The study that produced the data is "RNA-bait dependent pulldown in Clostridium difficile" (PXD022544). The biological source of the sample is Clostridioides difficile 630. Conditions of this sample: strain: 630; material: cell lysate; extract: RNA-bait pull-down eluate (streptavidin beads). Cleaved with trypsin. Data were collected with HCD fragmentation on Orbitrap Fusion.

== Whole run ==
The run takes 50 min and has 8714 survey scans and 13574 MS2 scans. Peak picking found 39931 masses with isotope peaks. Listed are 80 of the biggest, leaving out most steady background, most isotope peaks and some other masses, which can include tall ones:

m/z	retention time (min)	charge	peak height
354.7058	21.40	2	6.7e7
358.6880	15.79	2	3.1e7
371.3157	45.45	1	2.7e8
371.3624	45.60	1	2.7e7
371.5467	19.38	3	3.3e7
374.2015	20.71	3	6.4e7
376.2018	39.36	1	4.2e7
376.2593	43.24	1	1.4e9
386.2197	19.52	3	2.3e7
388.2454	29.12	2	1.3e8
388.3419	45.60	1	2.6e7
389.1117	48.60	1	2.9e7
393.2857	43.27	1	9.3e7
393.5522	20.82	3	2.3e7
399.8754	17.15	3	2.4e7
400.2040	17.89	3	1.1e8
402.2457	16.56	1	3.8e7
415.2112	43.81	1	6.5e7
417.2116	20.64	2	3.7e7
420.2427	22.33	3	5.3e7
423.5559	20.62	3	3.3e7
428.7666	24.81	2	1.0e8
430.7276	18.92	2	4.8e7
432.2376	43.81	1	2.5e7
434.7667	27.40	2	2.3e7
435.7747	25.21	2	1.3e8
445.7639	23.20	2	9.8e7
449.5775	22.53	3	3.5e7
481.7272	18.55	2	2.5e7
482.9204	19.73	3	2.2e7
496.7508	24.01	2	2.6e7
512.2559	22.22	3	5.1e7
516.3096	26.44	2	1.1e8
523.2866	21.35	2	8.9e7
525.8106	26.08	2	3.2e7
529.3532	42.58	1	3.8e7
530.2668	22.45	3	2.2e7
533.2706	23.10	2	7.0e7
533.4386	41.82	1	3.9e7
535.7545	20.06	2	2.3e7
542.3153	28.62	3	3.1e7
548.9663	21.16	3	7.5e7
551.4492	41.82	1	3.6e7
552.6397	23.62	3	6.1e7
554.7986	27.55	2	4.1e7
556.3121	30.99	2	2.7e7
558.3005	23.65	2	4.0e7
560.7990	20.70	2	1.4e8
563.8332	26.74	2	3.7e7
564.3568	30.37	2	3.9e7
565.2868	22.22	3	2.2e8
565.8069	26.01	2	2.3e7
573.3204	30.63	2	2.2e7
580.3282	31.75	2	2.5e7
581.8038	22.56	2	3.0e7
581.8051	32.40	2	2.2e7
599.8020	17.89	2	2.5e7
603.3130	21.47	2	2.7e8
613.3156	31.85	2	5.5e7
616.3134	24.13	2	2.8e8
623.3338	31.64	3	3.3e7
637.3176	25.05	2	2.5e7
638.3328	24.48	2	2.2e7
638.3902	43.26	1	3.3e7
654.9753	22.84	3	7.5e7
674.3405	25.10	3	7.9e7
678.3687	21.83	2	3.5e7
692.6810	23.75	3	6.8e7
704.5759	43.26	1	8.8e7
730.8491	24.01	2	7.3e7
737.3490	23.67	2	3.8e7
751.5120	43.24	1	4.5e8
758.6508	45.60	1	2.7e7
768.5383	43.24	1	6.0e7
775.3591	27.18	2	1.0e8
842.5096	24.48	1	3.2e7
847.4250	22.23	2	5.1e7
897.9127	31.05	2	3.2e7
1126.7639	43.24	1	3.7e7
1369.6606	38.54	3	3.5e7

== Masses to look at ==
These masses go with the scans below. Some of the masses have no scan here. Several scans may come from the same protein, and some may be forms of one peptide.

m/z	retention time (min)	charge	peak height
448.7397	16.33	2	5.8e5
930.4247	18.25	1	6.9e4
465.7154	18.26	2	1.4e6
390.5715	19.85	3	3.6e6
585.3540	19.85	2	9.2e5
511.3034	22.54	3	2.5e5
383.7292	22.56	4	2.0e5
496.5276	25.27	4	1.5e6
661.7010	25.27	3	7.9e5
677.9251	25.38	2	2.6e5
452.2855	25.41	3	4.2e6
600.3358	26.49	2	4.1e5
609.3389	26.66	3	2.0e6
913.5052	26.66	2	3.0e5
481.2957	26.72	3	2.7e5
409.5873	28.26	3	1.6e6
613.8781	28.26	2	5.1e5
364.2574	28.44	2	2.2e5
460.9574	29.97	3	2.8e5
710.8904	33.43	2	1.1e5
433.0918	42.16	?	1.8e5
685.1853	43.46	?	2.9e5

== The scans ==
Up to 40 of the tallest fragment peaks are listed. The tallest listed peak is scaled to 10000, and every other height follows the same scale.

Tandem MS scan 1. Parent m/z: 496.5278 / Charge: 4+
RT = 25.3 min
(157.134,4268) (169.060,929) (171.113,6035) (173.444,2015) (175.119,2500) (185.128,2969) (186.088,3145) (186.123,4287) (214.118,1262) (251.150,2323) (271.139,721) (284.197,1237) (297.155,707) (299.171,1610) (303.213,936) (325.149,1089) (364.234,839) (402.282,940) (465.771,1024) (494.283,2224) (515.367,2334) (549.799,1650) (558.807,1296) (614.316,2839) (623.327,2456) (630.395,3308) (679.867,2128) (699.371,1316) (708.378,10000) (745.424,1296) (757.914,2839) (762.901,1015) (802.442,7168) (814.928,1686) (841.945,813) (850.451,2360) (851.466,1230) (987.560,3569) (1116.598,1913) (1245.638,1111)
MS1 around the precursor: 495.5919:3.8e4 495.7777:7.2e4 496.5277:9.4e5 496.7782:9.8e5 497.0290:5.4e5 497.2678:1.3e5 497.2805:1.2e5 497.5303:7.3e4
Candidate: VALANVGLEEGKGN(+0.98)DLVKR
Conf.: confident, 99%
Source protein: Phosphate acyltransferase (plsX, Q18B41)
What each peak is:
* 157.134 = internal-AL-CO
* 171.113 = b2
* 175.119 = y1
* 185.128 = internal-AL
* 186.088 = internal-AN
* 186.123 = internal-GK
* 214.118 = internal-NV
* 271.139 = internal-NVG
* 284.197 = b3
* 299.171 = internal-LAN
* 303.213 = y2
* 402.282 = y3
* 465.771 = y8++
* 494.283 = y9++
* 515.367 = y4
* 549.799 = y10-H2O++
* 558.807 = y10++
* 614.316 = y11-H2O++
* 623.327 = y11++
* 630.395 = y5
* 679.867 = y12++
* 699.371 = y13-H2O++
* 708.378 = y13++
* 745.424 = y6
* 757.914 = y14++
* 802.442 = y7
* 814.928 = y15++
* 841.945 = y16-NH3++
* 850.451 = y16++
* 987.560 = y9
* 1116.598 = y10
* 1245.638 = y11

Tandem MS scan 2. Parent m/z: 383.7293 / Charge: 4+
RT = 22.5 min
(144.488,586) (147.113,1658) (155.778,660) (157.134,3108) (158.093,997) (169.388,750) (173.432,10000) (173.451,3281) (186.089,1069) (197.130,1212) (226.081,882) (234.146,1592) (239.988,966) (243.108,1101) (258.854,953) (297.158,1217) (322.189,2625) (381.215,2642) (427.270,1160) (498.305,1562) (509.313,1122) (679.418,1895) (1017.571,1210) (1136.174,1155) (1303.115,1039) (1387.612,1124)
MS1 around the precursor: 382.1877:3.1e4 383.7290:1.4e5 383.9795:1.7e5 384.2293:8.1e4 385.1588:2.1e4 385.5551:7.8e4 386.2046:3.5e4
Candidate: AIKNAINQGIKFSK
Conf.: confident, 99%
Source protein: Phosphate acyltransferase (plsX, Q18B41)
What each peak is:
* 147.113 = y1
* 157.134 = a2
* 234.146 = y2
* 381.215 = y3
* 427.270 = b4
* 498.305 = b5
* 509.313 = y4
* 679.418 = y6
* 1017.571 = y9-NH3

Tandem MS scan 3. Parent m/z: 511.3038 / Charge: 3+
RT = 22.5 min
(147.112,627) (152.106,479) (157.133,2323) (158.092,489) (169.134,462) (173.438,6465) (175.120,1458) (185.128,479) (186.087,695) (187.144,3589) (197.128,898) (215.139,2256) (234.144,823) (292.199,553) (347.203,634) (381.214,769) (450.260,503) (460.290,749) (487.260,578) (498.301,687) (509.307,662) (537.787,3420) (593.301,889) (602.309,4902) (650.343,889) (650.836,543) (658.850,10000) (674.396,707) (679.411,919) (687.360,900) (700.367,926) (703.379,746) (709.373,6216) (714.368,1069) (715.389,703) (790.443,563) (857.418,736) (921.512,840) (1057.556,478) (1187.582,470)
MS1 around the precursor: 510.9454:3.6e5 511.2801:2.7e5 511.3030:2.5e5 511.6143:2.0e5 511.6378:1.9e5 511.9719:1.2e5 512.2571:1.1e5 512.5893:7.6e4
Same neutral mass as scan 2, in a different charge state and at about the same time. Shared peaks include scan 2's b5, y1, y2, y3, y4 and y6.
Candidate: AIKNAINQGIKFSK
Conf.: confident, 99%
Source protein: Phosphate acyltransferase (plsX, Q18B41)
What each peak is:
* 147.112 = y1
* 157.133 = a2
* 185.128 = b2
* 234.144 = y2
* 381.214 = y3
* 498.301 = b5
* 509.307 = y4
* 679.411 = y6
* 790.443 = y7-NH3
* 921.512 = y8

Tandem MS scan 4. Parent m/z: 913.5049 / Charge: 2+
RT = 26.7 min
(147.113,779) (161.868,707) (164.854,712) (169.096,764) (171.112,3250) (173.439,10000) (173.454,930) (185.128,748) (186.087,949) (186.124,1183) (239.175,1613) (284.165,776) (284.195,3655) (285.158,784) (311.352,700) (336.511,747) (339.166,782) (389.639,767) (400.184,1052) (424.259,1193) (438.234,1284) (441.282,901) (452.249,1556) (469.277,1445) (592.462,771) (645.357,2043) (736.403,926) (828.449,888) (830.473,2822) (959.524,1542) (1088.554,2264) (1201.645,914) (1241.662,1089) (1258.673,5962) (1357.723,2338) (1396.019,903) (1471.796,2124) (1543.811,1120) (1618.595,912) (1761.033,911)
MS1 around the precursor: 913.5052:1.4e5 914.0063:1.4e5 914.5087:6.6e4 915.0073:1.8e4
Against scan 1, this peptide measures about 157.09 Da lighter. Shared peaks include that scan's b2 and b3. Shifted by that mass: that scan's y7 to 645.357 (y6 here), y9 to 830.473 (y8 here), y10 to 959.524 (y9 here), y11 to 1088.554 (y10 here).
Candidate: VALANVGLEEGKGNDLVK
Conf.: confident, 99%
Source protein: Phosphate acyltransferase (plsX, Q18B41)
What each peak is:
* 147.113 = y1
* 171.112 = b2
* 185.128 = internal-AL
* 186.087 = internal-AN
* 186.124 = internal-GK
* 284.195 = b3
* 285.158 = internal-ANV
* 400.184 = internal-GNDL
* 441.282 = a5
* 452.249 = b5-NH3
* 469.277 = b5
* 645.357 = y6
* 736.403 = y14++
* 828.449 = y16++
* 830.473 = y8
* 959.524 = y9
* 1088.554 = y10
* 1201.645 = y11
* 1258.673 = y12
* 1357.723 = y13
* 1471.796 = y14

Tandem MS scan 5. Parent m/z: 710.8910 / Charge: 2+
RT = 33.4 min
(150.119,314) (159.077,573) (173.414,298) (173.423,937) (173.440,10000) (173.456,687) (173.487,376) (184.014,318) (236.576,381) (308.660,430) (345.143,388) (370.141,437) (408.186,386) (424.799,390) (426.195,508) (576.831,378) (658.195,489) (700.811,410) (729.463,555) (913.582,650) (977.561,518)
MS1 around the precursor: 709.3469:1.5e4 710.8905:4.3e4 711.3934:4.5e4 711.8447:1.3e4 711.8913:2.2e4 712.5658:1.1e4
Candidate: SAEGVALSVM(+15.99)SLIK
Conf.: tentative, 60%
Source protein: Phosphate acyltransferase (plsX, Q18B41), if the peptide is right
What each peak is:
* 159.077 = b2
* 345.143 = b4
* 426.195 = b5-H2O
* 977.561 = y9

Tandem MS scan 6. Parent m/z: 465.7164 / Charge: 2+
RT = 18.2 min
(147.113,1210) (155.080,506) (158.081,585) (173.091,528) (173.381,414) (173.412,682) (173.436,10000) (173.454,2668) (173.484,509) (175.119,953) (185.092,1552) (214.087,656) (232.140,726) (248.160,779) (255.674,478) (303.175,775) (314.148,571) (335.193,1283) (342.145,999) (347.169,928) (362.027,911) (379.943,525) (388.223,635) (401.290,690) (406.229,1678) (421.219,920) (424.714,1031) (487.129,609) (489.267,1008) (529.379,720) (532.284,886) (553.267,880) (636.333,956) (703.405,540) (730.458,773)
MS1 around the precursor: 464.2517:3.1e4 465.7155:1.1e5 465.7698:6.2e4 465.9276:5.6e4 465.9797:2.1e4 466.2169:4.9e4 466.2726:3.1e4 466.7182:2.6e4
Candidate: ETFM(+15.99)ASTK
Conf.: confident, 99%
Source protein: Phosphate acyltransferase (plsX, Q18B41)
What each peak is:
* 147.113 = y1
* 248.160 = y2
* 335.193 = y3
* 388.223 = y4-H2O
* 406.229 = y4
* 489.267 = y5-CH4SO
* 553.267 = y5
* 636.333 = y6-CH4SO

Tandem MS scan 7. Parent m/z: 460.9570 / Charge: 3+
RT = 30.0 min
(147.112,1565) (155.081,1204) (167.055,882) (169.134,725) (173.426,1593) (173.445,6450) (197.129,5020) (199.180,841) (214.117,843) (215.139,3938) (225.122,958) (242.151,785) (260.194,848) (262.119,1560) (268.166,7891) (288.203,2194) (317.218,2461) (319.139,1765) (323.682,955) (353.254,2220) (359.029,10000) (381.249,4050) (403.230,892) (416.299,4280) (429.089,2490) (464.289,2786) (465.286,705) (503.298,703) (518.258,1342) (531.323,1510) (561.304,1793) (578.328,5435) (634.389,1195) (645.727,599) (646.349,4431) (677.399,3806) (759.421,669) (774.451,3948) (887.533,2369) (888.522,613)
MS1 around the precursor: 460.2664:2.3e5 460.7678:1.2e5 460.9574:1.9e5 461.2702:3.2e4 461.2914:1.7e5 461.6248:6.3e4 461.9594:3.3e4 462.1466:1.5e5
Candidate: (+26.02)-IGALLIKDDLRK
Conf.: fairly confident, 85%
Source protein: Phosphate acyltransferase (plsX, Q18B41)
What each peak is:
* 147.112 = y1
* 169.134 = a2
* 197.129 = b2
* 242.151 = internal-GAL
* 268.166 = b3
* 323.682 = y5++
* 353.254 = a4
* 381.249 = b4
* 416.299 = y3
* 531.323 = y4
* 646.349 = y5
* 774.451 = y6
* 887.533 = y7

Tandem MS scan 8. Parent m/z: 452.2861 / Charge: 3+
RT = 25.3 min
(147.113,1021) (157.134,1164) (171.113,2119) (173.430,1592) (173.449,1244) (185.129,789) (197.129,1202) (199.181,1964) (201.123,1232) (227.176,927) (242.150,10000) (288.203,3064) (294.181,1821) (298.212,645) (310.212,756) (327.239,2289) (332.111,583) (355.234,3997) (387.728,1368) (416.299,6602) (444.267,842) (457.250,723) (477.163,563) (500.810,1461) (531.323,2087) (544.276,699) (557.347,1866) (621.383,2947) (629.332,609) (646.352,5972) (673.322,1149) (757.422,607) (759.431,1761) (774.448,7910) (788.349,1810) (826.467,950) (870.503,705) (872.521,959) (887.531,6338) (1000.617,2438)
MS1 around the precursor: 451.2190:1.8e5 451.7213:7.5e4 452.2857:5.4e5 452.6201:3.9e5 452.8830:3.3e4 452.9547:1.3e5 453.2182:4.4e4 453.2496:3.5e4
Relative to scan 7, this peptide measures about 26.01 Da lighter. Shared peaks include that scan's y1, y3, y4, y5, y6 and y7. Moved by the same mass: scan 7's b2 to 171.113, b3 to 242.150, b4 to 355.234.
Candidate: IGALLIKDDLRK
Conf.: confident, 99%
Source protein: Phosphate acyltransferase (plsX, Q18B41)
What each peak is:
* 147.113 = y1
* 157.134 = internal-AL-CO
* 171.113 = b2
* 185.129 = internal-AL
* 199.181 = internal-LL-CO
* 227.176 = internal-LL
* 242.150 = b3
* 298.212 = internal-ALL
* 327.239 = a4
* 355.234 = b4
* 387.728 = y6++
* 416.299 = y3
* 444.267 = y7++
* 500.810 = y8++
* 531.323 = y4
* 557.347 = y9++
* 621.383 = y11++
* 629.332 = y5-NH3
* 646.352 = y5
* 757.422 = y6-NH3
* 774.448 = y6
* 870.503 = y7-NH3
* 887.531 = y7
* 1000.617 = y8

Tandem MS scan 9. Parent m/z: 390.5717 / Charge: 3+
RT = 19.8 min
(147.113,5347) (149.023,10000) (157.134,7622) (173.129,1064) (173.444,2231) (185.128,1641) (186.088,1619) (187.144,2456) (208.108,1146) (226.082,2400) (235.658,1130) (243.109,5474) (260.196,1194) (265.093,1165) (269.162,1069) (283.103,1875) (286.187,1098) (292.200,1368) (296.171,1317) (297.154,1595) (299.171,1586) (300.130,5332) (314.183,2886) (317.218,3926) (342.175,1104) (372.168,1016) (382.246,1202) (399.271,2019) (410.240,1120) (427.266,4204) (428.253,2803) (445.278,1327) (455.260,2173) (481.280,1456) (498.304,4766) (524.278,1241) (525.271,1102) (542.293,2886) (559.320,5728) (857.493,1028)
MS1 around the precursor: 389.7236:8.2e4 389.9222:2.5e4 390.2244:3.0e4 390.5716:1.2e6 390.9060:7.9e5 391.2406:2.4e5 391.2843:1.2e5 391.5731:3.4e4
Compared with scan 2, the neutral mass is about 362.19 Da lighter. Recurring here: scan 2's b4, b5 and y1. Shifted by that mass: that scan's y6 to 317.218 (y3 here).
Candidate: AIKNAINQGIK
Conf.: confident, 99%
Source protein: Phosphate acyltransferase (plsX, Q18B41)
What each peak is:
* 147.113 = y1
* 157.134 = a2
* 185.128 = b2
* 186.088 = internal-NA
* 243.109 = internal-NQ
* 260.196 = y2
* 299.171 = internal-NAI
* 300.130 = internal-NQG
* 314.183 = internal-KNA
* 317.218 = y3
* 399.271 = a4
* 410.240 = b4-NH3
* 427.266 = b4
* 428.253 = y4-NH3
* 445.278 = y4
* 481.280 = b5-NH3
* 498.304 = b5
* 542.293 = y5-NH3
* 559.320 = y5

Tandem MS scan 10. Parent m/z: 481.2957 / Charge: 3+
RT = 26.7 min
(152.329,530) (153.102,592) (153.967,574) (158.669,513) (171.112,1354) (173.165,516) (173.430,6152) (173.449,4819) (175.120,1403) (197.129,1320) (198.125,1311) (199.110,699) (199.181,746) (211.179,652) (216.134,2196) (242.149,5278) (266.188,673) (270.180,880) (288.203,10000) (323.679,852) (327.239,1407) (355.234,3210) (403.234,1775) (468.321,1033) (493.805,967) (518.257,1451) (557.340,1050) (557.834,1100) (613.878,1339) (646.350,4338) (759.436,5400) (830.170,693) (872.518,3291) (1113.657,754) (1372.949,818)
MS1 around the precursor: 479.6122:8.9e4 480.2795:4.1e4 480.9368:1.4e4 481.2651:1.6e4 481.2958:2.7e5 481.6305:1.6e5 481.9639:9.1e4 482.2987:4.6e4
Candidate: SKIGALLIKDDLR
Conf.: confident, 99%
Source protein: Phosphate acyltransferase (plsX, Q18B41)
What each peak is:
* 171.112 = internal-IG
* 175.120 = y1
* 198.125 = b2-H2O
* 199.110 = b2-NH3
* 216.134 = b2
* 242.149 = internal-IGA
* 288.203 = y2
* 323.679 = y5++
* 355.234 = internal-IGAL
* 403.234 = y3
* 518.257 = y4
* 557.340 = y10++
* 613.878 = y11++
* 646.350 = y5
* 759.436 = y6
* 872.518 = y7
* 1113.657 = y10

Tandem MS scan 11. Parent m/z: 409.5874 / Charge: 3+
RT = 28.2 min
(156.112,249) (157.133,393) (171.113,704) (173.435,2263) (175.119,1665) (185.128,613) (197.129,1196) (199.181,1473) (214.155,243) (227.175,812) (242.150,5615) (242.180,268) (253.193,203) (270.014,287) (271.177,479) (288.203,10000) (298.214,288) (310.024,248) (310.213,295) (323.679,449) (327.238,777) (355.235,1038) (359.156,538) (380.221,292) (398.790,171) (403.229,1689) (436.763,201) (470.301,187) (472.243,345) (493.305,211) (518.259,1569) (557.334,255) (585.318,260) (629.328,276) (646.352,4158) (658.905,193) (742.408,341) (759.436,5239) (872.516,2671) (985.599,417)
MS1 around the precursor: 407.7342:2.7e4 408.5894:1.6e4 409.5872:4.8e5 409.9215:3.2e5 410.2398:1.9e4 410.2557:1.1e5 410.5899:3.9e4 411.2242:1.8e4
Against scan 8, the neutral mass is about 128.10 Da lighter. Shared peaks include that scan's b2, b3 and b4. Moved by the same mass, divided by the ion's charge: that scan's y3 to 288.203 (y2 here), y4 to 403.229 (y3 here), y5 to 518.259 (y4 here), y6 to 646.352 (y5 here), y6++ to 323.679 (y5++ here).
Candidate: IGALLIKDDLR
Conf.: confident, 99%
Source protein: Phosphate acyltransferase (plsX, Q18B41)
What each peak is:
* 157.133 = internal-AL-CO
* 171.113 = b2
* 175.119 = y1
* 185.128 = internal-AL
* 199.181 = internal-LL-CO
* 214.155 = a3
* 227.175 = internal-LL
* 242.150 = b3
* 271.177 = y2-NH3
* 288.203 = y2
* 298.214 = internal-ALL
* 323.679 = y5++
* 327.238 = a4
* 355.235 = b4
* 359.156 = internal-KDD
* 380.221 = y6++
* 403.229 = y3
* 436.763 = y7++
* 472.243 = internal-IKDD
* 493.305 = y8++
* 518.259 = y4
* 557.334 = y10++
* 629.328 = y5-NH3
* 646.352 = y5
* 742.408 = y6-NH3
* 759.436 = y6
* 872.516 = y7
* 985.599 = y8

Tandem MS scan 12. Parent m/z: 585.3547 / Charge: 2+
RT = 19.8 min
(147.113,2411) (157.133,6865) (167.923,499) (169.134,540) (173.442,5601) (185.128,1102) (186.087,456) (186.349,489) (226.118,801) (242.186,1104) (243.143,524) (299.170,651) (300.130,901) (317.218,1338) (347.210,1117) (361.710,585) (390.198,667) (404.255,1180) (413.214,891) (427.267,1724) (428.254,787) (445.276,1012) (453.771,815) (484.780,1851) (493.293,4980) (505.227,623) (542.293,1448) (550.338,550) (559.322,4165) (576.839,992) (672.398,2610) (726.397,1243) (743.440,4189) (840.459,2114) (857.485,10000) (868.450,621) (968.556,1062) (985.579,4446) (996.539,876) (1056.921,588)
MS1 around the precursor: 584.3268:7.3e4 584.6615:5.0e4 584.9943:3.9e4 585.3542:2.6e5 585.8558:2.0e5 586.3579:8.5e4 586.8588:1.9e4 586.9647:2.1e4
The same neutral mass as scan 9, at another charge and at about the same time. Recurring here: that scan's b2, b4, y1, y3, y4 and y5.
Candidate: AIKNAINQGIK
Conf.: confident, 99%
Source protein: Phosphate acyltransferase (plsX, Q18B41)
What each peak is:
* 147.113 = y1
* 157.133 = a2
* 185.128 = b2
* 186.087 = internal-NA
* 242.186 = y2-H2O
* 243.143 = internal-KN
* 299.170 = internal-NAI
* 300.130 = internal-NQG
* 317.218 = y3
* 413.214 = internal-NAIN
* 427.267 = b4
* 428.254 = y4-NH3
* 445.276 = y4
* 484.780 = y9-NH3++
* 493.293 = y9++
* 542.293 = y5-NH3
* 559.322 = y5
* 576.839 = prec-NH3++
* 672.398 = y6
* 743.440 = y7
* 840.459 = y8-NH3
* 857.485 = y8
* 968.556 = y9-NH3
* 985.579 = y9

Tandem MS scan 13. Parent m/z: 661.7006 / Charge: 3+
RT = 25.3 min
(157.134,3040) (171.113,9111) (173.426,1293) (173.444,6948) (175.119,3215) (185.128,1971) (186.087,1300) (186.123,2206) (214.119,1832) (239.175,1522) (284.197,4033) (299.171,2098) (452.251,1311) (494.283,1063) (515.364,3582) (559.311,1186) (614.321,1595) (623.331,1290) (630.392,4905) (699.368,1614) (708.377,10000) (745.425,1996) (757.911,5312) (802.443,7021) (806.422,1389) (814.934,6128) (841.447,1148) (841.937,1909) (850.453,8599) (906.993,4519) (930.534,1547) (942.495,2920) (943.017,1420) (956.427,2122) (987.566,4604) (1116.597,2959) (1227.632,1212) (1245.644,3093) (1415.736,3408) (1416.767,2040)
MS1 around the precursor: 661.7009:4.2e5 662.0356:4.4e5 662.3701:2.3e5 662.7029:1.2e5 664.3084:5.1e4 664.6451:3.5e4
The same neutral mass as scan 1, in a different charge state and at about the same time. Recurring here: that scan's y9++, y10, y11, y11++, y13++, y14++, y15++ and y16++.
Candidate: VALANVGLEEGKGN(+0.98)DLVKR
Conf.: confident, 99%
Source protein: Phosphate acyltransferase (plsX, Q18B41)
What each peak is:
* 157.134 = internal-AL-CO
* 171.113 = b2
* 175.119 = y1
* 185.128 = internal-AL
* 186.087 = internal-AN
* 186.123 = internal-GK
* 214.119 = internal-NV
* 284.197 = b3
* 299.171 = internal-LAN
* 452.251 = b5-NH3
* 494.283 = y9++
* 515.364 = y4
* 614.321 = y11-H2O++
* 623.331 = y11++
* 630.392 = y5
* 699.368 = y13-H2O++
* 708.377 = y13++
* 745.425 = y6
* 757.911 = y14++
* 802.443 = y7
* 806.422 = y15-NH3++
* 814.934 = y15++
* 841.447 = y16-H2O++
* 841.937 = y16-NH3++
* 850.453 = y16++
* 906.993 = y17++
* 930.534 = y8
* 987.566 = y9
* 1116.597 = y10
* 1227.632 = y11-H2O
* 1245.644 = y11
* 1415.736 = y13

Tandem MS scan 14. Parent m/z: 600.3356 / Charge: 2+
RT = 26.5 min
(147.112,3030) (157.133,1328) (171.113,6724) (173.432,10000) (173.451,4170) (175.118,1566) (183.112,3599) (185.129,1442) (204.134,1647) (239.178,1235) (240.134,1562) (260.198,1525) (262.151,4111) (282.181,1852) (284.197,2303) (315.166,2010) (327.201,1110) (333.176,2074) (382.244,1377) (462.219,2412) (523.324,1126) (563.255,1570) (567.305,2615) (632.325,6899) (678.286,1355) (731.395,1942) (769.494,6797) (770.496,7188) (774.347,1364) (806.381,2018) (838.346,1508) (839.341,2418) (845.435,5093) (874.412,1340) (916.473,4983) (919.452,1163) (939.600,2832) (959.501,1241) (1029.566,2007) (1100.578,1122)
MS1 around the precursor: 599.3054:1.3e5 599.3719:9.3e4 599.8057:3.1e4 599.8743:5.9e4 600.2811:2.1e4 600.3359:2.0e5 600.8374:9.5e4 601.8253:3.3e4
Compared with scan 4, the neutral mass is about 626.34 Da lighter. Recurring here: that scan's b2, b3 and y1. Moved by the same mass: that scan's y8 to 204.134 (y2 here), y10 to 462.219 (y4 here), y12 to 632.325 (y6 here), y13 to 731.395 (y7 here).
Candidate: VALANVGLEEGK
Conf.: confident, 99%
Source protein: Phosphate acyltransferase (plsX, Q18B41)
What each peak is:
* 147.112 = y1
* 171.113 = b2
* 204.134 = y2
* 284.197 = b3
* 315.166 = y3-H2O
* 333.176 = y3
* 462.219 = y4
* 632.325 = y6
* 731.395 = y7
* 845.435 = y8
* 916.473 = y9
* 1029.566 = y10

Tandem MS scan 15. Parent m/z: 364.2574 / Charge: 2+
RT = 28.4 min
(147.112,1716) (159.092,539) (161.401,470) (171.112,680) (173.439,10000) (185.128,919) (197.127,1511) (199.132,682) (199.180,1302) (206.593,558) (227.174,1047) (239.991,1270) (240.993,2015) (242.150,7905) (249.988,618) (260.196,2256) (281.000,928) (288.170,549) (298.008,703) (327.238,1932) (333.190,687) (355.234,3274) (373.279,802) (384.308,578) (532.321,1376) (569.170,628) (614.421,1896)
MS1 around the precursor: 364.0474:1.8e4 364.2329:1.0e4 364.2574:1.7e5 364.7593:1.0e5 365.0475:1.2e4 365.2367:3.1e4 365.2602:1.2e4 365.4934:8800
Against scan 11, this peptide measures about 499.24 Da lighter. Shared peaks include that scan's b2, b3 and b4. Moved by the same mass: scan 11's y5 to 147.112 (y1 here), y6 to 260.196 (y2 here), y7 to 373.279 (y3 here).
Candidate: IGALLIK
Conf.: confident, 98%
Source protein: Phosphate acyltransferase (plsX, Q18B41)
What each peak is:
* 147.112 = y1
* 171.112 = b2
* 242.150 = b3
* 260.196 = y2
* 327.238 = a4
* 355.234 = b4
* 373.279 = y3
* 614.421 = y6

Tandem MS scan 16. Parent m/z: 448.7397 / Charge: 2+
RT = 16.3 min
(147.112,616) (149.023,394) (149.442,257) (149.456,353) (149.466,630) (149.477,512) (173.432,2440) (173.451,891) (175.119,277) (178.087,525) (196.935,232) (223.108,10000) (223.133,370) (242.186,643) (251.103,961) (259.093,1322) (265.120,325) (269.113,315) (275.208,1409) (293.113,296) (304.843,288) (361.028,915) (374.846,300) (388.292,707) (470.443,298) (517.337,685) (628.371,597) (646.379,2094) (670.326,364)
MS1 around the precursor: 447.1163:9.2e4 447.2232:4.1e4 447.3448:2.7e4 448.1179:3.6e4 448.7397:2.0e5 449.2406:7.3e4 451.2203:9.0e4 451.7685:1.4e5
Candidate: SYEEIKK
Conf.: confident, 99%
Source protein: Phosphate acyltransferase (plsX, Q18B41)
What each peak is:
* 147.112 = y1
* 223.108 = a2
* 242.186 = internal-IK
* 251.103 = b2
* 259.093 = internal-EE
* 265.120 = internal-YE-CO
* 275.208 = y2
* 293.113 = internal-YE
* 388.292 = y3
* 517.337 = y4
* 628.371 = y5-H2O
* 646.379 = y5

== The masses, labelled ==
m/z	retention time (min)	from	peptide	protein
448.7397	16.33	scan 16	SYEEIKK	plsX
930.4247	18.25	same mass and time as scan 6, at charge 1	ETFM(+15.99)ASTK	plsX
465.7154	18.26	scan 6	ETFM(+15.99)ASTK	plsX
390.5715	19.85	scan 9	AIKNAINQGIK	plsX
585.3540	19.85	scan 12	AIKNAINQGIK	plsX
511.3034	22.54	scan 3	AIKNAINQGIKFSK	plsX
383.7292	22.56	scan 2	AIKNAINQGIKFSK	plsX
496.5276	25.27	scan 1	VALANVGLEEGKGN(+0.98)DLVKR	plsX
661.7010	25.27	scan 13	VALANVGLEEGKGN(+0.98)DLVKR	plsX
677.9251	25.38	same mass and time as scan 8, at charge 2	IGALLIKDDLRK	plsX
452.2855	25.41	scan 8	IGALLIKDDLRK	plsX
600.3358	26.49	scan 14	VALANVGLEEGK	plsX
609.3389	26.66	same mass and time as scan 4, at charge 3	VALANVGLEEGKGNDLVK	plsX
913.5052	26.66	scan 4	VALANVGLEEGKGNDLVK	plsX
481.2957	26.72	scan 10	SKIGALLIKDDLR	plsX
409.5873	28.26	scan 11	IGALLIKDDLR	plsX
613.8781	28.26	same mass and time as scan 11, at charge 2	IGALLIKDDLR	plsX
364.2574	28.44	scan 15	IGALLIK	plsX
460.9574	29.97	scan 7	(+26.02)-IGALLIKDDLRK	plsX
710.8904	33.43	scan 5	SAEGVALSVM(+15.99)SLIK (uncertain)	plsX, if the peptide is right
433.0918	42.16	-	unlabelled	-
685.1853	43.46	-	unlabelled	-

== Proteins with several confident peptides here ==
- Scans 1, 2, 3, 4, 6, 7, 8, 9, 10, 11, 12, 13, 14, 15 and 16: 11 peptides of Phosphate acyltransferase (plsX, Q18B41). These scans cover residues 175-200, 249-270 and 303-316 of its 340 residues. Scan 5 may belong here too.